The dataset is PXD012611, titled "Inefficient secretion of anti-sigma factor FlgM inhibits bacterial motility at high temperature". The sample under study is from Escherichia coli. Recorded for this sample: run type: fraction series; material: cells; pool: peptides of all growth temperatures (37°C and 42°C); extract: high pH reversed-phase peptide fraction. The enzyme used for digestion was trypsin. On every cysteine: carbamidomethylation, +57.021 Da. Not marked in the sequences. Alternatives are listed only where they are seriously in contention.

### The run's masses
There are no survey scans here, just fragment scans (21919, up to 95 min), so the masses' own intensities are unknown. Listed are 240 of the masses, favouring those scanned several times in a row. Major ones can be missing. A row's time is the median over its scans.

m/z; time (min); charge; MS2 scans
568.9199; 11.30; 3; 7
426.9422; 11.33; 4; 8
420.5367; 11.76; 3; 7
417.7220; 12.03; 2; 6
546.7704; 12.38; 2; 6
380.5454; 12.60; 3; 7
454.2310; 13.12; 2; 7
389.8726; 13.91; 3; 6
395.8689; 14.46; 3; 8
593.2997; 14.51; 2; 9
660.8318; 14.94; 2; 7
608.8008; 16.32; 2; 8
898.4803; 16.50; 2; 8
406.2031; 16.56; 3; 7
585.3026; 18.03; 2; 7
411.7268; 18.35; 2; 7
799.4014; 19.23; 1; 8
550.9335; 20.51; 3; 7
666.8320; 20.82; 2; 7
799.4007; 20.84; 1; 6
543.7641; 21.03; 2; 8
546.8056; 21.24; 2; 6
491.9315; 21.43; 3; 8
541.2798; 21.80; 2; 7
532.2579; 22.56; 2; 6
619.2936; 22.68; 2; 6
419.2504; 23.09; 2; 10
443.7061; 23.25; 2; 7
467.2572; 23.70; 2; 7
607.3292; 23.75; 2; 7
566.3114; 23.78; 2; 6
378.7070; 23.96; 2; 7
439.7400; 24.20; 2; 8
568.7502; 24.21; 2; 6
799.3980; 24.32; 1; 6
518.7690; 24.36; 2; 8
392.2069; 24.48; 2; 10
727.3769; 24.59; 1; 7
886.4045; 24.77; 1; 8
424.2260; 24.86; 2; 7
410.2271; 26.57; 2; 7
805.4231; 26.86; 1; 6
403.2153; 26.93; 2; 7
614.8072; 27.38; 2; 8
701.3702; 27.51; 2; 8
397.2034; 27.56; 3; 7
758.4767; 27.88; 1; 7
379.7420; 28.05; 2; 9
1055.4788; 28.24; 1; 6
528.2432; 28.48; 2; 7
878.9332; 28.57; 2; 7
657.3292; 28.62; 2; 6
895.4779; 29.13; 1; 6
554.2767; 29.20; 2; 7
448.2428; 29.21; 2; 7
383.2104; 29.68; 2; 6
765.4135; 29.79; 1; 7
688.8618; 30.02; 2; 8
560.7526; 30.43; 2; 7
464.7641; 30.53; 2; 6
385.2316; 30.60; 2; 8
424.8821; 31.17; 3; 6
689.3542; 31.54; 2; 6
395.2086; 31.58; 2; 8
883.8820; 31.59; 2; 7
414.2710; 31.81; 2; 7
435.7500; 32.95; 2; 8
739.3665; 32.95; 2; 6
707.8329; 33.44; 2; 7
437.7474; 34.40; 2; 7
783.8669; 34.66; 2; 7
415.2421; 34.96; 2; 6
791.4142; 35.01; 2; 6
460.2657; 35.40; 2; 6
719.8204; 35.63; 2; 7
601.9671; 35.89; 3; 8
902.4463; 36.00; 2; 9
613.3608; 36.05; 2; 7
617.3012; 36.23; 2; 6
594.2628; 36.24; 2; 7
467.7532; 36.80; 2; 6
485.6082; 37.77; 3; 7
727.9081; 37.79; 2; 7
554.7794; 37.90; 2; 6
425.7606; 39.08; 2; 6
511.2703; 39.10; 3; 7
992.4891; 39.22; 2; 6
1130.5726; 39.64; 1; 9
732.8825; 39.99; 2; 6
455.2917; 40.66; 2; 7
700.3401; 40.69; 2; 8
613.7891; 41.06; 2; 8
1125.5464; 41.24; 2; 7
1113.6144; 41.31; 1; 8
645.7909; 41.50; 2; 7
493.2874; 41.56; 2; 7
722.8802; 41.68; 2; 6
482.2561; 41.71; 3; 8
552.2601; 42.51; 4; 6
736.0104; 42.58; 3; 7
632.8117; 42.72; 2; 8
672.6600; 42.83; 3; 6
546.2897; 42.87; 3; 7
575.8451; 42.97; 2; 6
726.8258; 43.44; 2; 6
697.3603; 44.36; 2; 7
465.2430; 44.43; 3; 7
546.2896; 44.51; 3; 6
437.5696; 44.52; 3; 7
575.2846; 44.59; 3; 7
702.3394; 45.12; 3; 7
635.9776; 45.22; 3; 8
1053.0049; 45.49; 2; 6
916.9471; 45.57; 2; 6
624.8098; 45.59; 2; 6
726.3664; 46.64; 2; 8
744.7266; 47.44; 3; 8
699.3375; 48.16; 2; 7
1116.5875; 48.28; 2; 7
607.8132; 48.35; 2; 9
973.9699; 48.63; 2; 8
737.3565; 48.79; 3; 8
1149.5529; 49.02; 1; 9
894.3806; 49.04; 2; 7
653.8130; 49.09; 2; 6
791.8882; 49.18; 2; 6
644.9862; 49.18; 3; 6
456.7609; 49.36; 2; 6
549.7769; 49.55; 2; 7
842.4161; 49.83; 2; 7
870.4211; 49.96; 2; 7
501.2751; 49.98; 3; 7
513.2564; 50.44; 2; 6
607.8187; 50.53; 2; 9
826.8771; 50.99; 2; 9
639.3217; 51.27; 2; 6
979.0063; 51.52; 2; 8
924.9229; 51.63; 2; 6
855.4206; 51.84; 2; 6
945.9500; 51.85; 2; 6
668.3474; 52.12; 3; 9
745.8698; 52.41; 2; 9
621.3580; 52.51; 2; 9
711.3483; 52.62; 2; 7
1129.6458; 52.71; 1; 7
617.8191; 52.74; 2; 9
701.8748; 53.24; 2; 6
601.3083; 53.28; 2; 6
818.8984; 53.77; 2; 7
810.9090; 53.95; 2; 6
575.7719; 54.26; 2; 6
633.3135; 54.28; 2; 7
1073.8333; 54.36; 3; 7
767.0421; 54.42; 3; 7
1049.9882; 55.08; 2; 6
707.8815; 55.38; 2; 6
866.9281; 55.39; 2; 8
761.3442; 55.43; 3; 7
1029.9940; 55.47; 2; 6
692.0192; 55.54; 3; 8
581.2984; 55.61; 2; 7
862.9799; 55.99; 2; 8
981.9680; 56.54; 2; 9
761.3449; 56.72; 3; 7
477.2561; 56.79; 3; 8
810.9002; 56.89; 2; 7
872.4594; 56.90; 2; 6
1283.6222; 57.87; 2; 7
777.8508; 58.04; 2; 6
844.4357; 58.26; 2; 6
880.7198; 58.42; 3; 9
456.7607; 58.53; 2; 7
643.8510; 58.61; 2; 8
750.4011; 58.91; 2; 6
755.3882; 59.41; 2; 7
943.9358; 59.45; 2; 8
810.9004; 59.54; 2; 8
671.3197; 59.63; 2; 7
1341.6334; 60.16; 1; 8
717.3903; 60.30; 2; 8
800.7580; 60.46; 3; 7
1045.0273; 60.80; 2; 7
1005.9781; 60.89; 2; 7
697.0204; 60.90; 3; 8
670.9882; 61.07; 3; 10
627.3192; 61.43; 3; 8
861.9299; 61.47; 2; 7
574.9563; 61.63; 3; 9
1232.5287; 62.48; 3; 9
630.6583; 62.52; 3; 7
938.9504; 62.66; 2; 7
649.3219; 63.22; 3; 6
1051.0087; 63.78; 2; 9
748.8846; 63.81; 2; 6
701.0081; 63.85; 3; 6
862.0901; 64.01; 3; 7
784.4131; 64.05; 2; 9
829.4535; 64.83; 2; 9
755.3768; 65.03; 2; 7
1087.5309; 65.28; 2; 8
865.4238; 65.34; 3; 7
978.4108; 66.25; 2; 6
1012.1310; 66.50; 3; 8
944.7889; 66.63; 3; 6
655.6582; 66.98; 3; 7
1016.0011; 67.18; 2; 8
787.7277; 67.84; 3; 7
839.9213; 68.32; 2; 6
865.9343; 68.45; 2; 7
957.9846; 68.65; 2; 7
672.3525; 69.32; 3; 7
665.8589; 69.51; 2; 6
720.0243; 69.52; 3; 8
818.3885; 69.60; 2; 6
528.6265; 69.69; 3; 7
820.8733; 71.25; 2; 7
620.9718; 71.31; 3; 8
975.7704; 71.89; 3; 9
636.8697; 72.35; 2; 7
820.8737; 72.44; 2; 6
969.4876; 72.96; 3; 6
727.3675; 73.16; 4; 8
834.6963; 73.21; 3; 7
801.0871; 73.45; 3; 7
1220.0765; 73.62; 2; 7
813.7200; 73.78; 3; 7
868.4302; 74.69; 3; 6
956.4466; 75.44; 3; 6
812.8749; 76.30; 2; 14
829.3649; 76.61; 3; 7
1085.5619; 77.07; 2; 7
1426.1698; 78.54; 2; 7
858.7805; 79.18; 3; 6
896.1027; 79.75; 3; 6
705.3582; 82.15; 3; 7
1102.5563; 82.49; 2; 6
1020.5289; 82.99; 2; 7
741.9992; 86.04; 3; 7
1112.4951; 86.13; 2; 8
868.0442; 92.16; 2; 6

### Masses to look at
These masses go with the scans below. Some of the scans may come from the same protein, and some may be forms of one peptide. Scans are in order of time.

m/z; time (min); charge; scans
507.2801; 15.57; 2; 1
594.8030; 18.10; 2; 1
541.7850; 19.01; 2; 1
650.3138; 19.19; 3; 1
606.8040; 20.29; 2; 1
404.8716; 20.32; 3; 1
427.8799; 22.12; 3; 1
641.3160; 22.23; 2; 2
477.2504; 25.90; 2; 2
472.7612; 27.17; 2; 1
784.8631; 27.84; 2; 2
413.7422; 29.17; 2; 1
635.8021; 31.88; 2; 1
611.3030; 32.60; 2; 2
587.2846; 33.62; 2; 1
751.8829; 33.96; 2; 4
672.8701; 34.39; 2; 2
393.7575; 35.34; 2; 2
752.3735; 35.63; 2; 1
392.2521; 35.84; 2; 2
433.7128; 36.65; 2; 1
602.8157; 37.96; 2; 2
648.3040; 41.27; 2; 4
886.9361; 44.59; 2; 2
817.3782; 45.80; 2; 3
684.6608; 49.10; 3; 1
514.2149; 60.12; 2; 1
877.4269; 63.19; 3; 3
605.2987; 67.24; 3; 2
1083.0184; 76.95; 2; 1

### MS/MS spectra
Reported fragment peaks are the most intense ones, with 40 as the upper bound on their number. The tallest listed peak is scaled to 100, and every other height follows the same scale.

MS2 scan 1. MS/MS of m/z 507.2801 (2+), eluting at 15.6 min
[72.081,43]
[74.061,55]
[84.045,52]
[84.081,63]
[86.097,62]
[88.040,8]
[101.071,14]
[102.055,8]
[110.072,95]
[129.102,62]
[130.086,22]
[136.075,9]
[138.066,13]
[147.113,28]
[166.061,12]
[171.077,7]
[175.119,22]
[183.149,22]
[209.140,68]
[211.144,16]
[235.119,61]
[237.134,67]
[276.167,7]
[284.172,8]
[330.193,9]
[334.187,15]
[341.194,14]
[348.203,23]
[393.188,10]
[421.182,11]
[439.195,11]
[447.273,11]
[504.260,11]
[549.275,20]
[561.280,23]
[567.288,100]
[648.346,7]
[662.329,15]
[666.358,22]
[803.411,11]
Sequence: LPHVPEGHK
Reliability: almost certain
Identified fragments:
[72.081,43] V immonium
[74.061,55] unassigned
[84.045,52] E-H2O immonium
[84.081,63] K-NH3 immonium
[86.097,62] L/I immonium
[88.040,8] unassigned
[101.071,14] unassigned
[102.055,8] E immonium
[110.072,95] H immonium
[129.102,62] y1-H2O
[130.086,22] y1-NH3
[136.075,9] unassigned
[138.066,13] unassigned
[147.113,28] y1
[166.061,12] unassigned
[171.077,7] unassigned
[175.119,22] unassigned
[183.149,22] a2
[209.140,68] int HV-CO
[211.144,16] b2
[235.119,61] int PH
[237.134,67] int HV
[276.167,7] unassigned
[284.172,8] y2
[330.193,9] b3-H2O
[334.187,15] int PHV
[341.194,14] y3
[348.203,23] b3
[393.188,10] unassigned
[421.182,11] int PEGH
[439.195,11] unassigned
[447.273,11] b4
[504.260,11] unassigned
[549.275,20] y5-H2O
[561.280,23] unassigned
[567.288,100] y5
[648.346,7] y6-H2O
[662.329,15] unassigned
[666.358,22] y6
[803.411,11] y7

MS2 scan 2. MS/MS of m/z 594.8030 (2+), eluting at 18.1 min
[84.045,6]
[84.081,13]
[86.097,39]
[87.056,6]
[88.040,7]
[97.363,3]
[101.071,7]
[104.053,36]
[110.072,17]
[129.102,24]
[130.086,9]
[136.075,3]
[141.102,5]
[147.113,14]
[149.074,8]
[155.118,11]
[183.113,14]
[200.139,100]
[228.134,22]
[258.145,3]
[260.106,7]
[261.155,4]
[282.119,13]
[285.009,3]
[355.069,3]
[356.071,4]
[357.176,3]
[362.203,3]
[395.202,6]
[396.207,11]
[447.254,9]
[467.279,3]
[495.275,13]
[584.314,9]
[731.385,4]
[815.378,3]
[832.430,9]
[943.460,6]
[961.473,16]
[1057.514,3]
Sequence: NIETFHTAQK
Reliability: almost certain
Identified fragments:
[84.045,6] E-H2O immonium
[84.081,13] K-NH3 immonium
[86.097,39] L/I immonium
[87.056,6] a1
[88.040,7] unassigned
[97.363,3] unassigned
[101.071,7] Q immonium
[104.053,36] unassigned
[110.072,17] H immonium
[129.102,24] y1-H2O
[130.086,9] y1-NH3
[136.075,3] unassigned
[141.102,5] unassigned
[147.113,14] y1
[149.074,8] unassigned
[155.118,11] unassigned
[183.113,14] unassigned
[200.139,100] a2
[228.134,22] b2
[258.145,3] y2-NH3
[260.106,7] unassigned
[261.155,4] unassigned
[282.119,13] unassigned
[285.009,3] unassigned
[355.069,3] unassigned
[356.071,4] unassigned
[357.176,3] b3
[362.203,3] unassigned
[395.202,6] unassigned
[396.207,11] unassigned
[447.254,9] y4
[467.279,3] unassigned
[495.275,13] unassigned
[584.314,9] y5
[731.385,4] y6
[815.378,3] unassigned
[832.430,9] y7
[943.460,6] y8-H2O
[961.473,16] y8
[1057.514,3] unassigned

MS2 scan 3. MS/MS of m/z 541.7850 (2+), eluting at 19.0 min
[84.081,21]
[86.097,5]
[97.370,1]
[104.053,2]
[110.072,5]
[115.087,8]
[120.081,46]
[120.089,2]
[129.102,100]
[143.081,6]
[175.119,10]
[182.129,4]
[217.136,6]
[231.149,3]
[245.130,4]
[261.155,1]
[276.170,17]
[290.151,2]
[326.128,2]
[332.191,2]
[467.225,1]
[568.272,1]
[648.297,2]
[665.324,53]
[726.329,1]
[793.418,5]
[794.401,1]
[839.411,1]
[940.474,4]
Sequence: AAFKPTYER
Reliability: almost certain
Identified fragments:
[84.081,21] K-NH3 immonium
[86.097,5] unassigned
[97.370,1] unassigned
[104.053,2] unassigned
[110.072,5] unassigned
[115.087,8] a2
[120.081,46] F immonium
[120.089,2] unassigned
[129.102,100] unassigned
[143.081,6] b2
[175.119,10] y1
[182.129,4] unassigned
[217.136,6] unassigned
[231.149,3] unassigned
[245.130,4] unassigned
[261.155,1] unassigned
[276.170,17] int FK
[290.151,2] b3
[326.128,2] unassigned
[332.191,2] unassigned
[467.225,1] y3
[568.272,1] y4
[648.297,2] y5-NH3
[665.324,53] y5
[726.329,1] unassigned
[793.418,5] y6
[794.401,1] unassigned
[839.411,1] unassigned
[940.474,4] unassigned

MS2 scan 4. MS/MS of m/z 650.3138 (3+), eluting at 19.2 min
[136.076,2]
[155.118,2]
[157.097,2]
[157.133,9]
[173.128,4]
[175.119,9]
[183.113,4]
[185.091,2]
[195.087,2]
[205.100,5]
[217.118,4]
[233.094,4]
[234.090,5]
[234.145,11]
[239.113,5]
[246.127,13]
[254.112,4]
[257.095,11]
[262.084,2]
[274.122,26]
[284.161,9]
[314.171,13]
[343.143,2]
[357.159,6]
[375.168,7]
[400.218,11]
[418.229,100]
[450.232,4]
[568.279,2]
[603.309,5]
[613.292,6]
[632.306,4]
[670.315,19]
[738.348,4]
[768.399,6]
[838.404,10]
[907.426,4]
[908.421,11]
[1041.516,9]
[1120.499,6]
Sequence: LCTVAQRPDTHGYSTSR
Reliability: almost certain
Identified fragments:
[136.076,2] Y immonium
[155.118,2] unassigned
[157.097,2] unassigned
[157.133,9] unassigned
[173.128,4] unassigned
[175.119,9] y1
[183.113,4] unassigned
[185.091,2] unassigned
[195.087,2] unassigned
[205.100,5] unassigned
[217.118,4] unassigned
[233.094,4] unassigned
[234.090,5] unassigned
[234.145,11] unassigned
[239.113,5] unassigned
[246.127,13] a2
[254.112,4] unassigned
[257.095,11] unassigned
[262.084,2] unassigned
[274.122,26] b2
[284.161,9] unassigned
[314.171,13] unassigned
[343.143,2] unassigned
[357.159,6] b3-H2O
[375.168,7] b3
[400.218,11] int TVAQ
[418.229,100] unassigned
[450.232,4] y4
[568.279,2] unassigned
[603.309,5] unassigned
[613.292,6] y5
[632.306,4] unassigned
[670.315,19] y6
[738.348,4] y13(2+)
[768.399,6] unassigned
[838.404,10] y15(2+)
[907.426,4] unassigned
[908.421,11] y8
[1041.516,9] b9
[1120.499,6] y10

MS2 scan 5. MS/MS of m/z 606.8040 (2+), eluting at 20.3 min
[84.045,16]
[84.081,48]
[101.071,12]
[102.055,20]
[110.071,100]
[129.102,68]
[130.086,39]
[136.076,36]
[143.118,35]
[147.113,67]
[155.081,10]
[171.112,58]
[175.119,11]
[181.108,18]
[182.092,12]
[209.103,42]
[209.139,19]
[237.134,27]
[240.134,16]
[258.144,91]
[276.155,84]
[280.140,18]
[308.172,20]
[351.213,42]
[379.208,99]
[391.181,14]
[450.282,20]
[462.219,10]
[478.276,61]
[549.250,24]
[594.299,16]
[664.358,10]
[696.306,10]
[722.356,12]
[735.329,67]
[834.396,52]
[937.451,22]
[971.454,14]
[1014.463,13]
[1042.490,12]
Sequence: VAAHVWSADEK
Reliability: almost certain
Identified fragments:
[84.045,16] E-H2O immonium
[84.081,48] K-NH3 immonium
[101.071,12] unassigned
[102.055,20] E immonium
[110.071,100] H immonium
[129.102,68] y1-H2O
[130.086,39] y1-NH3
[136.076,36] unassigned
[143.118,35] a2
[147.113,67] y1
[155.081,10] unassigned
[171.112,58] b2
[175.119,11] unassigned
[181.108,18] int AH-CO
[182.092,12] unassigned
[209.103,42] int AH
[209.139,19] int HV-CO
[237.134,27] int HV
[240.134,16] unassigned
[258.144,91] y2-H2O
[276.155,84] y2
[280.140,18] int AAH
[308.172,20] int AHV
[351.213,42] a4
[379.208,99] b4
[391.181,14] y3
[450.282,20] a5
[462.219,10] y4
[478.276,61] b5
[549.250,24] y5
[594.299,16] unassigned
[664.358,10] b6
[696.306,10] unassigned
[722.356,12] unassigned
[735.329,67] y6
[834.396,52] y7
[937.451,22] b9
[971.454,14] y8
[1014.463,13] unassigned
[1042.490,12] y9

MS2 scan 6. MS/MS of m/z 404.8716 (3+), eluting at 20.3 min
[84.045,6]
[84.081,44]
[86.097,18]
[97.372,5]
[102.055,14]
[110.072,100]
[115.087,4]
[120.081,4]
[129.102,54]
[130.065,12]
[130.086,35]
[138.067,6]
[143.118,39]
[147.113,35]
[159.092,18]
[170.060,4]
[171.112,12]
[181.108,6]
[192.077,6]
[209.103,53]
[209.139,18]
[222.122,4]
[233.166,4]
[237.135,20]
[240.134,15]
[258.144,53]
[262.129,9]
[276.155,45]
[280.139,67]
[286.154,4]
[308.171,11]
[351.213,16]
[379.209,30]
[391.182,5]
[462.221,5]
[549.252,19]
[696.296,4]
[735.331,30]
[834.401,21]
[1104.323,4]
The same neutral mass as scan 5, at another charge and at about the same time. Recurring here: scan 5's b4, y1, y2, y3, y4, y5, y6 and y7.
Sequence: VAAHVWSADEK
Reliability: almost certain
Identified fragments:
[84.045,6] E-H2O immonium
[84.081,44] K-NH3 immonium
[86.097,18] unassigned
[97.372,5] unassigned
[102.055,14] E immonium
[110.072,100] H immonium
[115.087,4] unassigned
[120.081,4] unassigned
[129.102,54] y1-H2O
[130.065,12] unassigned
[130.086,35] y1-NH3
[138.067,6] unassigned
[143.118,39] a2
[147.113,35] y1
[159.092,18] W immonium
[170.060,4] unassigned
[171.112,12] b2
[181.108,6] int AH-CO
[192.077,6] unassigned
[209.103,53] int AH
[209.139,18] int HV-CO
[222.122,4] unassigned
[233.166,4] unassigned
[237.135,20] int HV
[240.134,15] unassigned
[258.144,53] y2-H2O
[262.129,9] unassigned
[276.155,45] y2
[280.139,67] int AAH
[286.154,4] int VW
[308.171,11] int AHV
[351.213,16] a4
[379.209,30] b4
[391.182,5] y3
[462.221,5] y4
[549.252,19] y5
[696.296,4] unassigned
[735.331,30] y6
[834.401,21] y7
[1104.323,4] unassigned

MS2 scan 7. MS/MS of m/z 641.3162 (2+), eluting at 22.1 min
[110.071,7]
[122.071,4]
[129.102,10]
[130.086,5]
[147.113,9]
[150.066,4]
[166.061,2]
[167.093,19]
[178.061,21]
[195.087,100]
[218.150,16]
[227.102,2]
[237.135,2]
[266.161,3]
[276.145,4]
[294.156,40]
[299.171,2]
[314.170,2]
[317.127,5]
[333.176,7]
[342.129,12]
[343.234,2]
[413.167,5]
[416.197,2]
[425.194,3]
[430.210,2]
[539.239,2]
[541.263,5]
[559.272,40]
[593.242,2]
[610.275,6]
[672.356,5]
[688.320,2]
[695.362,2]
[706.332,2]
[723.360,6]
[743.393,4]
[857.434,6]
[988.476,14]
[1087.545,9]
Sequence: GHVMNALPEDAK
Reliability: almost certain
Identified fragments:
[110.071,7] H immonium
[122.071,4] unassigned
[129.102,10] y1-H2O
[130.086,5] y1-NH3
[147.113,9] y1
[150.066,4] unassigned
[166.061,2] unassigned
[167.093,19] a2
[178.061,21] unassigned
[195.087,100] b2
[218.150,16] y2
[227.102,2] int PE
[237.135,2] int HV
[266.161,3] a3
[276.145,4] b3-H2O
[294.156,40] b3
[299.171,2] int NAL
[314.170,2] unassigned
[317.127,5] int MNA
[333.176,7] y3
[342.129,12] int PED
[343.234,2] unassigned
[413.167,5] int PEDA
[416.197,2] int VMNA
[425.194,3] b4
[430.210,2] int MNAL
[539.239,2] b5
[541.263,5] y5-H2O
[559.272,40] y5
[593.242,2] unassigned
[610.275,6] b6
[672.356,5] y6
[688.320,2] unassigned
[695.362,2] a7
[706.332,2] b7-NH3
[723.360,6] b7
[743.393,4] y7
[857.434,6] y8
[988.476,14] y9
[1087.545,9] y10

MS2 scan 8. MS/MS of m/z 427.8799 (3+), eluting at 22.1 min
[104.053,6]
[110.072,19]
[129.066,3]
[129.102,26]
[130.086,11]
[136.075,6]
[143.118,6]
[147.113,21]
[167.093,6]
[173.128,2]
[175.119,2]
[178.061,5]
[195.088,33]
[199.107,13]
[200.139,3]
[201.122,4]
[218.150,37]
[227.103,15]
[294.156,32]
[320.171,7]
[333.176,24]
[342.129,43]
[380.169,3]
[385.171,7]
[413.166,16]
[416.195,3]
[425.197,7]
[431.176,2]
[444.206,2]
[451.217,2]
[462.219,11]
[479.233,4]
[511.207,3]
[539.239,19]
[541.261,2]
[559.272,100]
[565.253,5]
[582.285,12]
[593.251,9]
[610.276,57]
Same neutral mass as scan 7, in a different charge state and at about the same time. Recurring here: scan 7's b3, b4, b5, b6, y1, y2, y3 and y5.
Sequence: GHVMNALPEDAK
Reliability: almost certain
Identified fragments:
[104.053,6] M immonium
[110.072,19] H immonium
[129.066,3] unassigned
[129.102,26] y1-H2O
[130.086,11] y1-NH3
[136.075,6] unassigned
[143.118,6] unassigned
[147.113,21] y1
[167.093,6] y3(2+)
[173.128,2] unassigned
[175.119,2] unassigned
[178.061,5] unassigned
[195.088,33] b2
[199.107,13] int PE-CO
[200.139,3] y2-H2O
[201.122,4] y2-NH3
[218.150,37] y2
[227.103,15] int PE
[294.156,32] b3
[320.171,7] unassigned
[333.176,24] y3
[342.129,43] int PED
[380.169,3] unassigned
[385.171,7] unassigned
[413.166,16] int PEDA
[416.195,3] int VMNA
[425.197,7] b4
[431.176,2] unassigned
[444.206,2] y4-H2O
[451.217,2] unassigned
[462.219,11] y4
[479.233,4] unassigned
[511.207,3] unassigned
[539.239,19] b5
[541.261,2] y5-H2O
[559.272,100] y5
[565.253,5] unassigned
[582.285,12] a6
[593.251,9] b6-NH3
[610.276,57] b6

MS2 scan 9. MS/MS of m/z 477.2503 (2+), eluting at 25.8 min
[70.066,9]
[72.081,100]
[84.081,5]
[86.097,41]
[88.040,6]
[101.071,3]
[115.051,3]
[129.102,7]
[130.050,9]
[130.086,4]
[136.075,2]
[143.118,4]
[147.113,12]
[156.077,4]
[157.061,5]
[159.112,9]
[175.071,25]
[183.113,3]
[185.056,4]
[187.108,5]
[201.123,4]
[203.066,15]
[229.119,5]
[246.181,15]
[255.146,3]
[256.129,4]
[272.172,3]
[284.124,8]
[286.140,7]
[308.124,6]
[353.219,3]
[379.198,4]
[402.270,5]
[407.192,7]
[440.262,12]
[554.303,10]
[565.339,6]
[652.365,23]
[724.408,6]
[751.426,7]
Sequence: DSVSYGVVK
Reliability: almost certain
Identified fragments:
[70.066,9] unassigned
[72.081,100] V immonium
[84.081,5] K-NH3 immonium
[86.097,41] unassigned
[88.040,6] a1
[101.071,3] unassigned
[115.051,3] unassigned
[129.102,7] y1-H2O
[130.050,9] unassigned
[130.086,4] y1-NH3
[136.075,2] Y immonium
[143.118,4] unassigned
[147.113,12] y1
[156.077,4] unassigned
[157.061,5] unassigned
[159.112,9] int SV-CO
[175.071,25] a2
[183.113,3] unassigned
[185.056,4] b2-H2O
[187.108,5] int SV
[201.123,4] unassigned
[203.066,15] b2
[229.119,5] unassigned
[246.181,15] y2
[255.146,3] unassigned
[256.129,4] unassigned
[272.172,3] unassigned
[284.124,8] b3-H2O
[286.140,7] unassigned
[308.124,6] int SYG
[353.219,3] unassigned
[379.198,4] unassigned
[402.270,5] y4
[407.192,7] int VSYG
[440.262,12] unassigned
[554.303,10] unassigned
[565.339,6] y5
[652.365,23] y6
[724.408,6] unassigned
[751.426,7] unassigned

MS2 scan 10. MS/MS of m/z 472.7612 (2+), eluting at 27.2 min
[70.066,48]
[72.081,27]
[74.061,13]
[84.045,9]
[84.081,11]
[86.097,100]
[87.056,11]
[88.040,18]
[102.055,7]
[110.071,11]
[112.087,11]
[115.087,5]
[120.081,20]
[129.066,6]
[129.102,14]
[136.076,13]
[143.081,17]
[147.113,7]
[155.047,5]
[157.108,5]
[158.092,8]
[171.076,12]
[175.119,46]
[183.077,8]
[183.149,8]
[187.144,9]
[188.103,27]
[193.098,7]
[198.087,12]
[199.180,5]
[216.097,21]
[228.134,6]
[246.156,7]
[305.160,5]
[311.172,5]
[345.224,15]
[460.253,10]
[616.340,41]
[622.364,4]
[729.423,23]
Sequence: NTLGVDAVR
Reliability: almost certain
Identified fragments:
[70.066,48] unassigned
[72.081,27] V immonium
[74.061,13] T immonium
[84.045,9] unassigned
[84.081,11] unassigned
[86.097,100] L/I immonium
[87.056,11] a1
[88.040,18] D immonium
[102.055,7] unassigned
[110.071,11] unassigned
[112.087,11] R-NH3 immonium
[115.087,5] unassigned
[120.081,20] unassigned
[129.066,6] unassigned
[129.102,14] unassigned
[136.076,13] unassigned
[143.081,17] unassigned
[147.113,7] unassigned
[155.047,5] unassigned
[157.108,5] y1-H2O
[158.092,8] y1-NH3
[171.076,12] unassigned
[175.119,46] y1
[183.077,8] unassigned
[183.149,8] unassigned
[187.144,9] unassigned
[188.103,27] a2
[193.098,7] unassigned
[198.087,12] b2-H2O
[199.180,5] unassigned
[216.097,21] b2
[228.134,6] unassigned
[246.156,7] unassigned
[305.160,5] unassigned
[311.172,5] b3-H2O
[345.224,15] y3
[460.253,10] y4
[616.340,41] y6
[622.364,4] unassigned
[729.423,23] y7

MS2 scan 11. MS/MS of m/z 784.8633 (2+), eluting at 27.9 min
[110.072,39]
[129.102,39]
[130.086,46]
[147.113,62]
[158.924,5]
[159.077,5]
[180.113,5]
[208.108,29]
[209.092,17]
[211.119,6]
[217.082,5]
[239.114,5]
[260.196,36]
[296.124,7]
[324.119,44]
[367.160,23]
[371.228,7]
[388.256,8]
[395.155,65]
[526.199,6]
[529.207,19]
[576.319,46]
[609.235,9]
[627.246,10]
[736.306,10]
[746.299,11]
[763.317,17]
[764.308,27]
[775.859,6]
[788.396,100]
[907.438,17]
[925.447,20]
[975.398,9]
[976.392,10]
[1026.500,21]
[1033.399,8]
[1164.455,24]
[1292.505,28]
Sequence: QPDAMTHPDGMQIK
Reliability: almost certain
Identified fragments:
[110.072,39] H immonium
[129.102,39] y1-H2O
[130.086,46] y1-NH3
[147.113,62] y1
[158.924,5] unassigned
[159.077,5] unassigned
[180.113,5] unassigned
[208.108,29] b2-H2O
[209.092,17] b2-NH3
[211.119,6] int TH-CO
[217.082,5] unassigned
[239.114,5] int TH
[260.196,36] y2
[296.124,7] unassigned
[324.119,44] b3-NH3
[367.160,23] unassigned
[371.228,7] y3-NH3
[388.256,8] y3
[395.155,65] b4-NH3
[526.199,6] b5-NH3
[529.207,19] int PDGMQ
[576.319,46] y5
[609.235,9] unassigned
[627.246,10] b6-NH3
[736.306,10] unassigned
[746.299,11] unassigned
[763.317,17] b7-H2O
[764.308,27] b7-NH3
[775.859,6] parent-H2O(2+)
[788.396,100] y7
[907.438,17] y8-H2O
[925.447,20] y8
[975.398,9] b9-H2O
[976.392,10] b9-NH3
[1026.500,21] y9
[1033.399,8] b10-NH3
[1164.455,24] b11-NH3
[1292.505,28] b12-NH3

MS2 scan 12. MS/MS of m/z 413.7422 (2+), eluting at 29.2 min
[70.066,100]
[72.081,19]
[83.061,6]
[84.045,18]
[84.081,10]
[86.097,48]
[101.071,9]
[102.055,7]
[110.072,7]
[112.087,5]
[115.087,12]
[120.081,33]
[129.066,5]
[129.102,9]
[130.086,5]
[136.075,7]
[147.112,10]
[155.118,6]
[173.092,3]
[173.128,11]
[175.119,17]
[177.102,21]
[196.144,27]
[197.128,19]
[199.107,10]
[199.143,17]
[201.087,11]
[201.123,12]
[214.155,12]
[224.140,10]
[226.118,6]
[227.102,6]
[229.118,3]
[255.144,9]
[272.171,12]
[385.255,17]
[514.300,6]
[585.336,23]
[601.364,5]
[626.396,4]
Sequence: QLAELPR
Reliability: almost certain
Identified fragments:
[70.066,100] P immonium
[72.081,19] unassigned
[83.061,6] unassigned
[84.045,18] E-H2O immonium
[84.081,10] unassigned
[86.097,48] L/I immonium
[101.071,9] a1
[102.055,7] E immonium
[110.072,7] unassigned
[112.087,5] R-NH3 immonium
[115.087,12] unassigned
[120.081,33] unassigned
[129.066,5] unassigned
[129.102,9] unassigned
[130.086,5] unassigned
[136.075,7] unassigned
[147.112,10] unassigned
[155.118,6] unassigned
[173.092,3] int AE-CO
[173.128,11] unassigned
[175.119,17] y1
[177.102,21] unassigned
[196.144,27] unassigned
[197.128,19] unassigned
[199.107,10] unassigned
[199.143,17] unassigned
[201.087,11] int AE
[201.123,12] unassigned
[214.155,12] a2
[224.140,10] b2-H2O
[226.118,6] unassigned
[227.102,6] unassigned
[229.118,3] unassigned
[255.144,9] y2-NH3
[272.171,12] y2
[385.255,17] y3
[514.300,6] y4
[585.336,23] y5
[601.364,5] unassigned
[626.396,4] unassigned

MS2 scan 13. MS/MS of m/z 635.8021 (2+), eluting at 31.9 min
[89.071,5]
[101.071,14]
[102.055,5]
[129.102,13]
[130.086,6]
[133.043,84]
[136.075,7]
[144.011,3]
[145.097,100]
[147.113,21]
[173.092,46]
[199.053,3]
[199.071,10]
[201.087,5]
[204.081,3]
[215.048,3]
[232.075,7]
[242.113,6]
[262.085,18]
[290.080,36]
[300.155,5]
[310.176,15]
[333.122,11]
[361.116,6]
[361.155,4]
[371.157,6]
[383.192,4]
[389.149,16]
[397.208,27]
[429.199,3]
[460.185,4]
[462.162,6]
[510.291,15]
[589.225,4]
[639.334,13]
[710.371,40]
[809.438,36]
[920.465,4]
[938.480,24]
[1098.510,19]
Sequence: TACEVAEISYK
Reliability: almost certain
Identified fragments:
[89.071,5] unassigned
[101.071,14] unassigned
[102.055,5] E immonium
[129.102,13] y1-H2O
[130.086,6] y1-NH3
[133.043,84] C(cam) immonium
[136.075,7] Y immonium
[144.011,3] unassigned
[145.097,100] a2
[147.113,21] y1
[173.092,46] b2
[199.053,3] unassigned
[199.071,10] unassigned
[201.087,5] int AE
[204.081,3] int AC-CO
[215.048,3] unassigned
[232.075,7] int AC
[242.113,6] unassigned
[262.085,18] int CE-CO
[290.080,36] int CE
[300.155,5] int EVA
[310.176,15] y2
[333.122,11] b3
[361.116,6] int ACE
[361.155,4] unassigned
[371.157,6] unassigned
[383.192,4] unassigned
[389.149,16] int CEV
[397.208,27] y3
[429.199,3] int EVAE
[460.185,4] int ACEV
[462.162,6] b4
[510.291,15] y4
[589.225,4] unassigned
[639.334,13] y5
[710.371,40] y6
[809.438,36] y7
[920.465,4] y8-H2O
[938.480,24] y8
[1098.510,19] y9

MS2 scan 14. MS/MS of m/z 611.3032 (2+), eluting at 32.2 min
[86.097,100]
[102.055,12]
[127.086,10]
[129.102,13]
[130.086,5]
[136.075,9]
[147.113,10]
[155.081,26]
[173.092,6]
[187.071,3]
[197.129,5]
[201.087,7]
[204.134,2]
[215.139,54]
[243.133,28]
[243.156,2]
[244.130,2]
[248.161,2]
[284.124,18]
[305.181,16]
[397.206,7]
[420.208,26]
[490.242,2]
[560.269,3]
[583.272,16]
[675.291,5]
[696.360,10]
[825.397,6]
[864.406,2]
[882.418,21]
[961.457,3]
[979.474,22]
Sequence: unidentified

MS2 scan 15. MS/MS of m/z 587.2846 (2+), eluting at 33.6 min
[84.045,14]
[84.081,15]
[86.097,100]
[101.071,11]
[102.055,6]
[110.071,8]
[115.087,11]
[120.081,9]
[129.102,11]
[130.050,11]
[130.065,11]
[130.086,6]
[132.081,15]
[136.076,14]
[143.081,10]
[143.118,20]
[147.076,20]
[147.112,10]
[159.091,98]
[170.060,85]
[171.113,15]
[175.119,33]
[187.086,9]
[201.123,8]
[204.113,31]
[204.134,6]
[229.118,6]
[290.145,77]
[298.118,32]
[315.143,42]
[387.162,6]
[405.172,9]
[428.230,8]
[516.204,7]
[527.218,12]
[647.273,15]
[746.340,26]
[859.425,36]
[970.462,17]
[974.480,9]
Sequence: WQIVNQN[Deamidated]DR
Reliability: almost certain
Identified fragments:
[84.045,14] Q-NH3 immonium
[84.081,15] unassigned
[86.097,100] L/I immonium
[101.071,11] Q immonium
[102.055,6] unassigned
[110.071,8] unassigned
[115.087,11] unassigned
[120.081,9] unassigned
[129.102,11] unassigned
[130.050,11] unassigned
[130.065,11] unassigned
[130.086,6] unassigned
[132.081,15] unassigned
[136.076,14] unassigned
[143.081,10] unassigned
[143.118,20] unassigned
[147.076,20] unassigned
[147.112,10] unassigned
[159.091,98] W immonium
[170.060,85] unassigned
[171.113,15] unassigned
[175.119,33] y1
[187.086,9] unassigned
[201.123,8] unassigned
[204.113,31] unassigned
[204.134,6] unassigned
[229.118,6] unassigned
[290.145,77] y2
[298.118,32] b2-NH3
[315.143,42] b2
[387.162,6] y3-H2O
[405.172,9] y3
[428.230,8] b3
[516.204,7] y4-NH3
[527.218,12] unassigned
[647.273,15] y5
[746.340,26] y6
[859.425,36] y7
[970.462,17] y8-NH3
[974.480,9] unassigned

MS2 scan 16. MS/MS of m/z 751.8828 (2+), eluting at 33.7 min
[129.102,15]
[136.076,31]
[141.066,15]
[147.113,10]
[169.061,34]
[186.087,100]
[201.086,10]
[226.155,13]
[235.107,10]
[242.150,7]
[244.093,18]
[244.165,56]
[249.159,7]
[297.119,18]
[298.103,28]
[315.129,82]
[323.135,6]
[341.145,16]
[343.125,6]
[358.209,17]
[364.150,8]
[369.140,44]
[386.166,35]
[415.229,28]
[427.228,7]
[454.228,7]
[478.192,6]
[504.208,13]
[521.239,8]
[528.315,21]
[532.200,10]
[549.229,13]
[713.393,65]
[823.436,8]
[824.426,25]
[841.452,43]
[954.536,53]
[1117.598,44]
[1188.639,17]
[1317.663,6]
Sequence: ANEAYLQGQLGNPK
Reliability: almost certain
Identified fragments:
[129.102,15] y1-H2O
[136.076,31] Y immonium
[141.066,15] unassigned
[147.113,10] y1
[169.061,34] b2-NH3
[186.087,100] b2
[201.086,10] int EA
[226.155,13] y2-H2O
[235.107,10] int AY
[242.150,7] int LQ
[244.093,18] int NE
[244.165,56] y2
[249.159,7] unassigned
[297.119,18] b3-H2O
[298.103,28] b3-NH3
[315.129,82] b3
[323.135,6] unassigned
[341.145,16] unassigned
[343.125,6] unassigned
[358.209,17] y3
[364.150,8] int EAY
[369.140,44] b4-NH3
[386.166,35] b4
[415.229,28] y4
[427.228,7] int LQGQ
[454.228,7] unassigned
[478.192,6] int NEAY
[504.208,13] unassigned
[521.239,8] unassigned
[528.315,21] y5
[532.200,10] b5-NH3
[549.229,13] b5
[713.393,65] y7
[823.436,8] unassigned
[824.426,25] y8-NH3
[841.452,43] y8
[954.536,53] y9
[1117.598,44] y10
[1188.639,17] y11
[1317.663,6] unassigned

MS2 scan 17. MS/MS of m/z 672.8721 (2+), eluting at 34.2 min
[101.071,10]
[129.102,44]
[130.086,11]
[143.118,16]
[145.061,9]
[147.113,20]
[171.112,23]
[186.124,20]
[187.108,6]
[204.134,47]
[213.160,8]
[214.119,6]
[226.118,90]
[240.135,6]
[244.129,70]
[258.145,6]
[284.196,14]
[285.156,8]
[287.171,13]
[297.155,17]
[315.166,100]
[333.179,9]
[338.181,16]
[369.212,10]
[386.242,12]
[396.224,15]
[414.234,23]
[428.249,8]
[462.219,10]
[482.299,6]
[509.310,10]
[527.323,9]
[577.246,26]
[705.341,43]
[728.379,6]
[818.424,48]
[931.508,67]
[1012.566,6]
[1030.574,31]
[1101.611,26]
Sequence: GSVAVLIKDEEGK
Reliability: almost certain
Identified fragments:
[101.071,10] unassigned
[129.102,44] y1-H2O
[130.086,11] y1-NH3
[143.118,16] int VA-CO
[145.061,9] b2
[147.113,20] y1
[171.112,23] int VA
[186.124,20] y2-H2O
[187.108,6] y2-NH3
[204.134,47] y2
[213.160,8] int VL
[214.119,6] unassigned
[226.118,90] b3-H2O
[240.135,6] int SVA-H2O
[244.129,70] b3
[258.145,6] int SVA
[284.196,14] int AVL
[285.156,8] unassigned
[287.171,13] a4
[297.155,17] b4-H2O
[315.166,100] b4
[333.179,9] y3
[338.181,16] unassigned
[369.212,10] unassigned
[386.242,12] a5
[396.224,15] b5-H2O
[414.234,23] b5
[428.249,8] unassigned
[462.219,10] y4
[482.299,6] unassigned
[509.310,10] b6-H2O
[527.323,9] b6
[577.246,26] y5
[705.341,43] y6
[728.379,6] unassigned
[818.424,48] y7
[931.508,67] y8
[1012.566,6] b10
[1030.574,31] y9
[1101.611,26] y10

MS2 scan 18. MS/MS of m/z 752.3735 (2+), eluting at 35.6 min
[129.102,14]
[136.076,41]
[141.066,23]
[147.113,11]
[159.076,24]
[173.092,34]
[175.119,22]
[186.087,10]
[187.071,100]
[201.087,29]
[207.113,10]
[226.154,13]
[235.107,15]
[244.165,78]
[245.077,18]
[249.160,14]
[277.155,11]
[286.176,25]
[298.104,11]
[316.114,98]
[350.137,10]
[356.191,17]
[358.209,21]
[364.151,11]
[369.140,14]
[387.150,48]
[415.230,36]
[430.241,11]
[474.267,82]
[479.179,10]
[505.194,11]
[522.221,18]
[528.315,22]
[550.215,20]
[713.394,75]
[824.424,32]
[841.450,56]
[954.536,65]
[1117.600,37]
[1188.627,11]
Relative to scan 16, the neutral mass is about 0.98 Da heavier. Shared peaks include scan 16's y3, y4, y5, y7, y8, y9, y10 and y11. Moved by the same mass: scan 16's b2 to 187.071, b3 to 316.114, b4 to 387.150, b5 to 550.215.
Sequence: AN[Deamidated]EAYLQGQLGNPK
Reliability: almost certain
Identified fragments:
[129.102,14] y1-H2O
[136.076,41] Y immonium
[141.066,23] unassigned
[147.113,11] y1
[159.076,24] a2
[173.092,34] int EA-CO
[175.119,22] unassigned
[186.087,10] int QG
[187.071,100] b2
[201.087,29] int EA
[207.113,10] int AY-CO
[226.154,13] y2-H2O
[235.107,15] int AY
[244.165,78] y2
[245.077,18] int N[Deamidated]E
[249.160,14] int YL-CO
[277.155,11] int YL
[286.176,25] unassigned
[298.104,11] b3-H2O
[316.114,98] b3
[350.137,10] unassigned
[356.191,17] int GQLG
[358.209,21] y3
[364.151,11] int EAY
[369.140,14] b4-H2O
[387.150,48] b4
[415.230,36] y4
[430.241,11] unassigned
[474.267,82] unassigned
[479.179,10] int N[Deamidated]EAY
[505.194,11] unassigned
[522.221,18] a5
[528.315,22] y5
[550.215,20] b5
[713.394,75] y7
[824.424,32] y8-NH3
[841.450,56] y8
[954.536,65] y9
[1117.600,37] y10
[1188.627,11] y11

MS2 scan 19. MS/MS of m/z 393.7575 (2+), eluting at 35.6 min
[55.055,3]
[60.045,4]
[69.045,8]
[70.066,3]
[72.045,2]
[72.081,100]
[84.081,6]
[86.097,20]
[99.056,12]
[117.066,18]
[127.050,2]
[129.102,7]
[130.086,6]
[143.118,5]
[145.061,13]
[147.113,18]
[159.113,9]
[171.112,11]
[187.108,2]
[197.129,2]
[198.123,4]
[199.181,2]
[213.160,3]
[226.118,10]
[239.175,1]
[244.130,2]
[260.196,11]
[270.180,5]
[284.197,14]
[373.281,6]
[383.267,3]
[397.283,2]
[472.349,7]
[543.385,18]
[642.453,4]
Against scan 17, this peptide measures about 558.23 Da lighter. Recurring here: scan 17's b2, b3 and y1. Shifted by that mass: scan 17's y7 to 260.196 (y2 here), y8 to 373.281 (y3 here), y9 to 472.349 (y4 here), y10 to 543.385 (y5 here).
Sequence: GSVAVLIK
Reliability: almost certain
Identified fragments:
[55.055,3] unassigned
[60.045,4] S immonium
[69.045,8] unassigned
[70.066,3] unassigned
[72.045,2] unassigned
[72.081,100] V immonium
[84.081,6] K-NH3 immonium
[86.097,20] L/I immonium
[99.056,12] unassigned
[117.066,18] a2
[127.050,2] b2-H2O
[129.102,7] y1-H2O
[130.086,6] y1-NH3
[143.118,5] int VA-CO
[145.061,13] b2
[147.113,18] y1
[159.113,9] int SV-CO
[171.112,11] int VA
[187.108,2] int SV
[197.129,2] unassigned
[198.123,4] unassigned
[199.181,2] unassigned
[213.160,3] int VL
[226.118,10] b3-H2O
[239.175,1] unassigned
[244.130,2] b3
[260.196,11] y2
[270.180,5] int VAV
[284.197,14] int AVL
[373.281,6] y3
[383.267,3] int VAVL
[397.283,2] int AVLI
[472.349,7] y4
[543.385,18] y5
[642.453,4] y6

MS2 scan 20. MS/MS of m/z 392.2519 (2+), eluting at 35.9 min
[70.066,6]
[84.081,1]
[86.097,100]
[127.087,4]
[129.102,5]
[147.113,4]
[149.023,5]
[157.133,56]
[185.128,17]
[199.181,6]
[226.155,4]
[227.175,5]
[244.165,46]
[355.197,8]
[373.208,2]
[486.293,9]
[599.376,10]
Sequence: ALILEPK
Reliability: almost certain
Identified fragments:
[70.066,6] P immonium
[84.081,1] K-NH3 immonium
[86.097,100] L/I immonium
[127.087,4] unassigned
[129.102,5] y1-H2O
[147.113,4] y1
[149.023,5] unassigned
[157.133,56] a2
[185.128,17] b2
[199.181,6] int LI-CO
[226.155,4] y2-H2O
[227.175,5] int LI
[244.165,46] y2
[355.197,8] y3-H2O
[373.208,2] y3
[486.293,9] y4
[599.376,10] y5

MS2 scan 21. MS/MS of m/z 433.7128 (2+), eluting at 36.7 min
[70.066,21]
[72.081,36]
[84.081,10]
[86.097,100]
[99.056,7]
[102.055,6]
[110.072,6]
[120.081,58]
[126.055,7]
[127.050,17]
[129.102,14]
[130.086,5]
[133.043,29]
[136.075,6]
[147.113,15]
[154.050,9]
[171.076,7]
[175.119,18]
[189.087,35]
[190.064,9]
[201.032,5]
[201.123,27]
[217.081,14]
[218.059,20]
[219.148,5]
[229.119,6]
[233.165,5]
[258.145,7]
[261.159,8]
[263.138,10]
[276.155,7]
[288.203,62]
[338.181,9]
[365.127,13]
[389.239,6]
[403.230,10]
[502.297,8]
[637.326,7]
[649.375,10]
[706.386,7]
Sequence: CGFVDIR
Reliability: almost certain
Identified fragments:
[70.066,21] unassigned
[72.081,36] V immonium
[84.081,10] unassigned
[86.097,100] L/I immonium
[99.056,7] unassigned
[102.055,6] unassigned
[110.072,6] unassigned
[120.081,58] F immonium
[126.055,7] unassigned
[127.050,17] unassigned
[129.102,14] unassigned
[130.086,5] unassigned
[133.043,29] a1
[136.075,6] unassigned
[147.113,15] unassigned
[154.050,9] unassigned
[171.076,7] unassigned
[175.119,18] y1
[189.087,35] unassigned
[190.064,9] a2
[201.032,5] unassigned
[201.123,27] int DI-CO
[217.081,14] unassigned
[218.059,20] b2
[219.148,5] unassigned
[229.119,6] int DI
[233.165,5] unassigned
[258.145,7] unassigned
[261.159,8] unassigned
[263.138,10] unassigned
[276.155,7] unassigned
[288.203,62] y2
[338.181,9] unassigned
[365.127,13] b3
[389.239,6] unassigned
[403.230,10] y3
[502.297,8] y4
[637.326,7] unassigned
[649.375,10] unassigned
[706.386,7] y6

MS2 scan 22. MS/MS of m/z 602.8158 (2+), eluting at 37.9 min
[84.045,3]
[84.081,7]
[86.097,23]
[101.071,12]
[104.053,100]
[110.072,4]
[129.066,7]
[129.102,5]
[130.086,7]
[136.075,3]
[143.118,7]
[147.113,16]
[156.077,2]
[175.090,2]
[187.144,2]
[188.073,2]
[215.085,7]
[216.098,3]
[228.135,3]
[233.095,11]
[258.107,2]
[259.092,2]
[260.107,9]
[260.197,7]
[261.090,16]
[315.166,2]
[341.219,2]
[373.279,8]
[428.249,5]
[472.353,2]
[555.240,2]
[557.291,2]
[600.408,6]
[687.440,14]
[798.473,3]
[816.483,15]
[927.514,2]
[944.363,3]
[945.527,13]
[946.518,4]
Sequence: GAMEESGAVLIK
Reliability: almost certain
Identified fragments:
[84.045,3] E-H2O immonium
[84.081,7] K-NH3 immonium
[86.097,23] L/I immonium
[101.071,12] a2
[104.053,100] M immonium
[110.072,4] unassigned
[129.066,7] b2
[129.102,5] y1-H2O
[130.086,7] y1-NH3
[136.075,3] unassigned
[143.118,7] unassigned
[147.113,16] y1
[156.077,2] unassigned
[175.090,2] unassigned
[187.144,2] unassigned
[188.073,2] unassigned
[215.085,7] unassigned
[216.098,3] int SGA
[228.135,3] int GAV
[233.095,11] int ME-CO
[258.107,2] unassigned
[259.092,2] int EE
[260.107,9] b3
[260.197,7] y2
[261.090,16] int ME
[315.166,2] int SGAV
[341.219,2] int GAVL
[373.279,8] y3
[428.249,5] unassigned
[472.353,2] y4
[555.240,2] unassigned
[557.291,2] unassigned
[600.408,6] y6
[687.440,14] y7
[798.473,3] y8-H2O
[816.483,15] y8
[927.514,2] y9-H2O
[944.363,3] unassigned
[945.527,13] y9
[946.518,4] unassigned

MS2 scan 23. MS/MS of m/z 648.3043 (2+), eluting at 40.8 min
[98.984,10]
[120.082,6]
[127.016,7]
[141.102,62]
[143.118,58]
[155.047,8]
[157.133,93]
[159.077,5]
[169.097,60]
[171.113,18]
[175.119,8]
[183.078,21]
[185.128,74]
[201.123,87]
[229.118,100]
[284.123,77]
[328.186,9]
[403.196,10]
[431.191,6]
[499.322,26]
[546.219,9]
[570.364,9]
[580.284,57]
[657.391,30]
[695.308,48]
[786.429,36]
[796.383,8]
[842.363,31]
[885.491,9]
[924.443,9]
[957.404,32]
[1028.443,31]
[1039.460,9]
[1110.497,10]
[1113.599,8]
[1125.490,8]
Sequence: unassigned

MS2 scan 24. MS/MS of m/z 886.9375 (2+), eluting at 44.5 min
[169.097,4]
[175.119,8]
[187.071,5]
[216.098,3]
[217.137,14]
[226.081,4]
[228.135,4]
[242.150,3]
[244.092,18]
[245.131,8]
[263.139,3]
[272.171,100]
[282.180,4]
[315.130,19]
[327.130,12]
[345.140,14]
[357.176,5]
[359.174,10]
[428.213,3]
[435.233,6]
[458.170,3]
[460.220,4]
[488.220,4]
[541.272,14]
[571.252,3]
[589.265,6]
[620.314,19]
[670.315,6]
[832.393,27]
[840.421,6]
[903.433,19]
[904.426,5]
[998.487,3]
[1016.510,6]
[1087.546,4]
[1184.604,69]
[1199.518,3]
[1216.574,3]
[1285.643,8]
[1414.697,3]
Sequence: MLNETPALAPDGQPYR
Reliability: almost certain
Identified fragments:
[169.097,4] int PA
[175.119,8] y1
[187.071,5] unassigned
[216.098,3] int NE-CO
[217.137,14] a2
[226.081,4] int NE-H2O
[228.135,4] int LN
[242.150,3] unassigned
[244.092,18] int NE
[245.131,8] b2
[263.139,3] unassigned
[272.171,100] unassigned
[282.180,4] int PAL
[315.130,19] unassigned
[327.130,12] int NET-H2O
[345.140,14] int NET
[357.176,5] int LNE
[359.174,10] b3
[428.213,3] unassigned
[435.233,6] y3
[458.170,3] unassigned
[460.220,4] a4
[488.220,4] b4
[541.272,14] unassigned
[571.252,3] b5-H2O
[589.265,6] b5
[620.314,19] y5
[670.315,6] unassigned
[832.393,27] y7
[840.421,6] unassigned
[903.433,19] y8
[904.426,5] unassigned
[998.487,3] unassigned
[1016.510,6] y9
[1087.546,4] y10
[1184.604,69] y11
[1199.518,3] unassigned
[1216.574,3] unassigned
[1285.643,8] y12
[1414.697,3] y13

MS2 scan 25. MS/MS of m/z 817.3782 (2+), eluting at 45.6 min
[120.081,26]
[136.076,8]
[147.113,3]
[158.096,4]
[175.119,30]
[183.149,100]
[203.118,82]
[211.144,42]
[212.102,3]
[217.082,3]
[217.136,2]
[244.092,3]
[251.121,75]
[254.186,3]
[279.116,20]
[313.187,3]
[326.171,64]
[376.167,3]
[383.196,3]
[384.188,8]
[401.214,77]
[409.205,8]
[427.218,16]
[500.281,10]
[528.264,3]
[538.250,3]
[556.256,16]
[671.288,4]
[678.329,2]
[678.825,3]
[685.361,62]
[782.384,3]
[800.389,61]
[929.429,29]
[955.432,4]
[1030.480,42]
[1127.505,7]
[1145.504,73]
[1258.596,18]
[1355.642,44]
Sequence: FMPLDTEN[Deamidated]GQVPER
Reliability: almost certain
Identified fragments:
[120.081,26] F immonium
[136.076,8] unassigned
[147.113,3] unassigned
[158.096,4] unassigned
[175.119,30] y1
[183.149,100] int PL-CO
[203.118,82] unassigned
[211.144,42] int PL
[212.102,3] unassigned
[217.082,3] int DT
[217.136,2] unassigned
[244.092,3] unassigned
[251.121,75] a2
[254.186,3] unassigned
[279.116,20] b2
[313.187,3] unassigned
[326.171,64] int PLD
[376.167,3] b3
[383.196,3] unassigned
[384.188,8] y3-NH3
[401.214,77] y3
[409.205,8] unassigned
[427.218,16] int PLDT
[500.281,10] y4
[528.264,3] unassigned
[538.250,3] unassigned
[556.256,16] unassigned
[671.288,4] int PLDTEN[Deamidated]
[678.329,2] y12(2+)
[678.825,3] unassigned
[685.361,62] y6
[782.384,3] y7-H2O
[800.389,61] y7
[929.429,29] y8
[955.432,4] unassigned
[1030.480,42] y9
[1127.505,7] y10-H2O
[1145.504,73] y10
[1258.596,18] y11
[1355.642,44] y12

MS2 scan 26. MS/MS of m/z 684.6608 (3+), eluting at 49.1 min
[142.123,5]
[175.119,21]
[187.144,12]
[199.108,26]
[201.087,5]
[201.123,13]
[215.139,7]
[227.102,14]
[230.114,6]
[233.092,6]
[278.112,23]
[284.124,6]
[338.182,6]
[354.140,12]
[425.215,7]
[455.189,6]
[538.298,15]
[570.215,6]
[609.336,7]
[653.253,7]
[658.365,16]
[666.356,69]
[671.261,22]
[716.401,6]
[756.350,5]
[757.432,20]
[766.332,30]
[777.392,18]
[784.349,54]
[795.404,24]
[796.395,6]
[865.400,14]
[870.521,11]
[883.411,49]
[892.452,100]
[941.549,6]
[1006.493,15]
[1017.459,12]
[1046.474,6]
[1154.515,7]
Sequence: SEHTDTLVYNPEGALSYR
Reliability: almost certain
Identified fragments:
[142.123,5] unassigned
[175.119,21] y1
[187.144,12] int TL-CO
[199.108,26] int PE-CO
[201.087,5] unassigned
[201.123,13] int LS
[215.139,7] int TL
[227.102,14] int PE
[230.114,6] unassigned
[233.092,6] unassigned
[278.112,23] int YN
[284.124,6] int PEG
[338.182,6] y2
[354.140,12] b3
[425.215,7] y3
[455.189,6] b4
[538.298,15] y4
[570.215,6] b5
[609.336,7] y5
[653.253,7] b6-H2O
[658.365,16] unassigned
[666.356,69] y6
[671.261,22] b6
[716.401,6] unassigned
[756.350,5] a7
[757.432,20] unassigned
[766.332,30] b7-H2O
[777.392,18] y7-H2O
[784.349,54] b7
[795.404,24] y7
[796.395,6] unassigned
[865.400,14] b8-H2O
[870.521,11] unassigned
[883.411,49] b8
[892.452,100] y8
[941.549,6] unassigned
[1006.493,15] y9
[1017.459,12] unassigned
[1046.474,6] b9
[1154.515,7] unassigned

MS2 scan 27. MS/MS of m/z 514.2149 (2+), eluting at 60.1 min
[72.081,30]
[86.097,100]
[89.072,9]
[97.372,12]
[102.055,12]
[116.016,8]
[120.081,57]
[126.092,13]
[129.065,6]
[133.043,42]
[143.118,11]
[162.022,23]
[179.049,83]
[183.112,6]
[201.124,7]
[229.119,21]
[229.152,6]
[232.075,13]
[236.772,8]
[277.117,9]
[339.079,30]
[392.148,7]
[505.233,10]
Sequence: LDFELACC
Reliability: almost certain
Identified fragments:
[72.081,30] unassigned
[86.097,100] L/I immonium
[89.072,9] unassigned
[97.372,12] unassigned
[102.055,12] E immonium
[116.016,8] unassigned
[120.081,57] F immonium
[126.092,13] unassigned
[129.065,6] unassigned
[133.043,42] C(cam) immonium
[143.118,11] unassigned
[162.022,23] unassigned
[179.049,83] y1
[183.112,6] unassigned
[201.124,7] a2
[229.119,21] b2
[229.152,6] unassigned
[232.075,13] int AC
[236.772,8] unassigned
[277.117,9] int FE
[339.079,30] y2
[392.148,7] int DFE
[505.233,10] b4

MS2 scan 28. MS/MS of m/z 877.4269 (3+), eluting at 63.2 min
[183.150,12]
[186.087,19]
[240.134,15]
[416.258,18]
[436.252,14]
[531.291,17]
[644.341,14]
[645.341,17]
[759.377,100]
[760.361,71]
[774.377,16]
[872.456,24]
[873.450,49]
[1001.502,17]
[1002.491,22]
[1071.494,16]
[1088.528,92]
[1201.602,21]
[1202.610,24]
Sequence: none found

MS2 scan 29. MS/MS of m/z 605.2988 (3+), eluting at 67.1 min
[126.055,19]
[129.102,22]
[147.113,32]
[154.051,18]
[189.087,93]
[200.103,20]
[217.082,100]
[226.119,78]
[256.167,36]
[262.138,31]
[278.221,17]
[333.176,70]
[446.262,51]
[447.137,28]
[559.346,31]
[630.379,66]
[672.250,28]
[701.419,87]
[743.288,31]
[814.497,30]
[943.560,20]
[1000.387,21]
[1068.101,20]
Sequence: SEDDPQAQELAALIADK
Reliability: almost certain
Identified fragments:
[126.055,19] unassigned
[129.102,22] y1-H2O
[147.113,32] y1
[154.051,18] unassigned
[189.087,93] a2
[200.103,20] int QA
[217.082,100] b2
[226.119,78] int PQ
[256.167,36] int LAA
[262.138,31] y2
[278.221,17] unassigned
[333.176,70] y3
[446.262,51] y4
[447.137,28] b4
[559.346,31] y5
[630.379,66] y6
[672.250,28] b6
[701.419,87] y7
[743.288,31] b7
[814.497,30] y8
[943.560,20] y9
[1000.387,21] b9
[1068.101,20] unassigned

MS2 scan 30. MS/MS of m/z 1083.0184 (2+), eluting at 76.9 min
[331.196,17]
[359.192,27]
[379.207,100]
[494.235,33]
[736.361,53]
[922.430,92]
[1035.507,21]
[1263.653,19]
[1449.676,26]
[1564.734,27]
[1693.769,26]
Sequence: ISTGIEDGEDLIADLEN[Deamidated]GFR
Reliability: highly likely
Identified fragments:
[331.196,17] a4
[359.192,27] b4
[379.207,100] y3
[494.235,33] y4
[736.361,53] y6
[922.430,92] y8
[1035.507,21] y9
[1263.653,19] unassigned
[1449.676,26] y13
[1564.734,27] unassigned
[1693.769,26] y15

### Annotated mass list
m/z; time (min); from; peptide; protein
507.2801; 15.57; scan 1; LPHVPEGHK; queD
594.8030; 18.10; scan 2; NIETFHTAQK; hisD
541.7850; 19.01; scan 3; AAFKPTYER; queD
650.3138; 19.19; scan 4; LCTVAQRPDTHGYSTSR; alaC
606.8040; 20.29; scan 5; VAAHVWSADEK; galM
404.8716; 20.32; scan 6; VAAHVWSADEK; galM
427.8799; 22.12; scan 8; GHVMNALPEDAK; mtlD
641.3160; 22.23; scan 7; GHVMNALPEDAK; mtlD
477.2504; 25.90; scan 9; DSVSYGVVK; fbaA
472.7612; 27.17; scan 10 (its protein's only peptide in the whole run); NTLGVDAVR; holB (rests on one peptide)
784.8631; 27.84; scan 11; QPDAMTHPDGMQIK; crp
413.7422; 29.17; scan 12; QLAELPR; hisD (or a close relative)
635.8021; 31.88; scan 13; TACEVAEISYK; crp
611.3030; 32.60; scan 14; not assigned; -
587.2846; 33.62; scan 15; WQIVNQN[Deamidated]DR; galM
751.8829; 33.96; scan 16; ANEAYLQGQLGNPK; fbaA
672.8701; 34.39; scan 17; GSVAVLIKDEEGK; crp
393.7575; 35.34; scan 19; GSVAVLIK; crp
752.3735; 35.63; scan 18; AN[Deamidated]EAYLQGQLGNPK; fbaA
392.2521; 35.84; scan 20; ALILEPK; oppF
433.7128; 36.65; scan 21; CGFVDIR; cmoB
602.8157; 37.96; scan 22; GAMEESGAVLIK; mtlD
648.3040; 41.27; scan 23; not assigned; -
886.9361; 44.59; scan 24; MLNETPALAPDGQPYR; galM
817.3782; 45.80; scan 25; FMPLDTEN[Deamidated]GQVPER; zapD
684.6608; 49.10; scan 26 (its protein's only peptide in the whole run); SEHTDTLVYNPEGALSYR; lptC (rests on one peptide)
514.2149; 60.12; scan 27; LDFELACC; zapD
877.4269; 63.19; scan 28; not assigned; -
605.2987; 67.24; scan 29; SEDDPQAQELAALIADK; mtlD
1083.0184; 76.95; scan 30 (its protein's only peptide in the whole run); ISTGIEDGEDLIADLEN[Deamidated]GFR; metB (rests on one peptide)

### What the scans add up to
- Scans 1 and 3: 2 peptides of 6-carboxy-5,6,7,8-tetrahydropterin synthase (queD, P65871). These scans cover residues 18-26 and 60-68 of its 121 residues.
- Scans 2 and 12: 2 peptides of Histidinol dehydrogenase (hisD, Q8X8T3). These scans cover residues 94-103 and 288-294 of its 434 residues. 1 of the peptides could also come from a close relative.
- Scans 5, 6, 15 and 24: 3 peptides of Aldose 1-epimerase (galM, P0A9C3). These scans cover residues 1-16, 115-123 and 259-269 of its 346 residues.
- Scans 7, 8, 22 and 29: 3 peptides of Mannitol-1-phosphate 5-dehydrogenase (mtlD, Q8XDG9). These scans cover residues 132-143, 250-261 and 336-352 of its 382 residues.
- Scans 9, 16 and 18: 2 peptides of Fructose-bisphosphate aldolase class 2 (fbaA, P0AB72). These scans cover residues 277-285 and 306-319 of its 359 residues.
- Scans 11, 13, 17 and 19: 4 peptides of cAMP-activated global transcriptional regulator CRP (crp, P0ACK0). These scans cover residues 46-58, 91-101 and 154-167 of its 210 residues.
- Scans 25 and 27: 2 peptides of Cell division protein ZapD (zapD, Q8X988). These scans cover residues 226-247 of its 247 residues.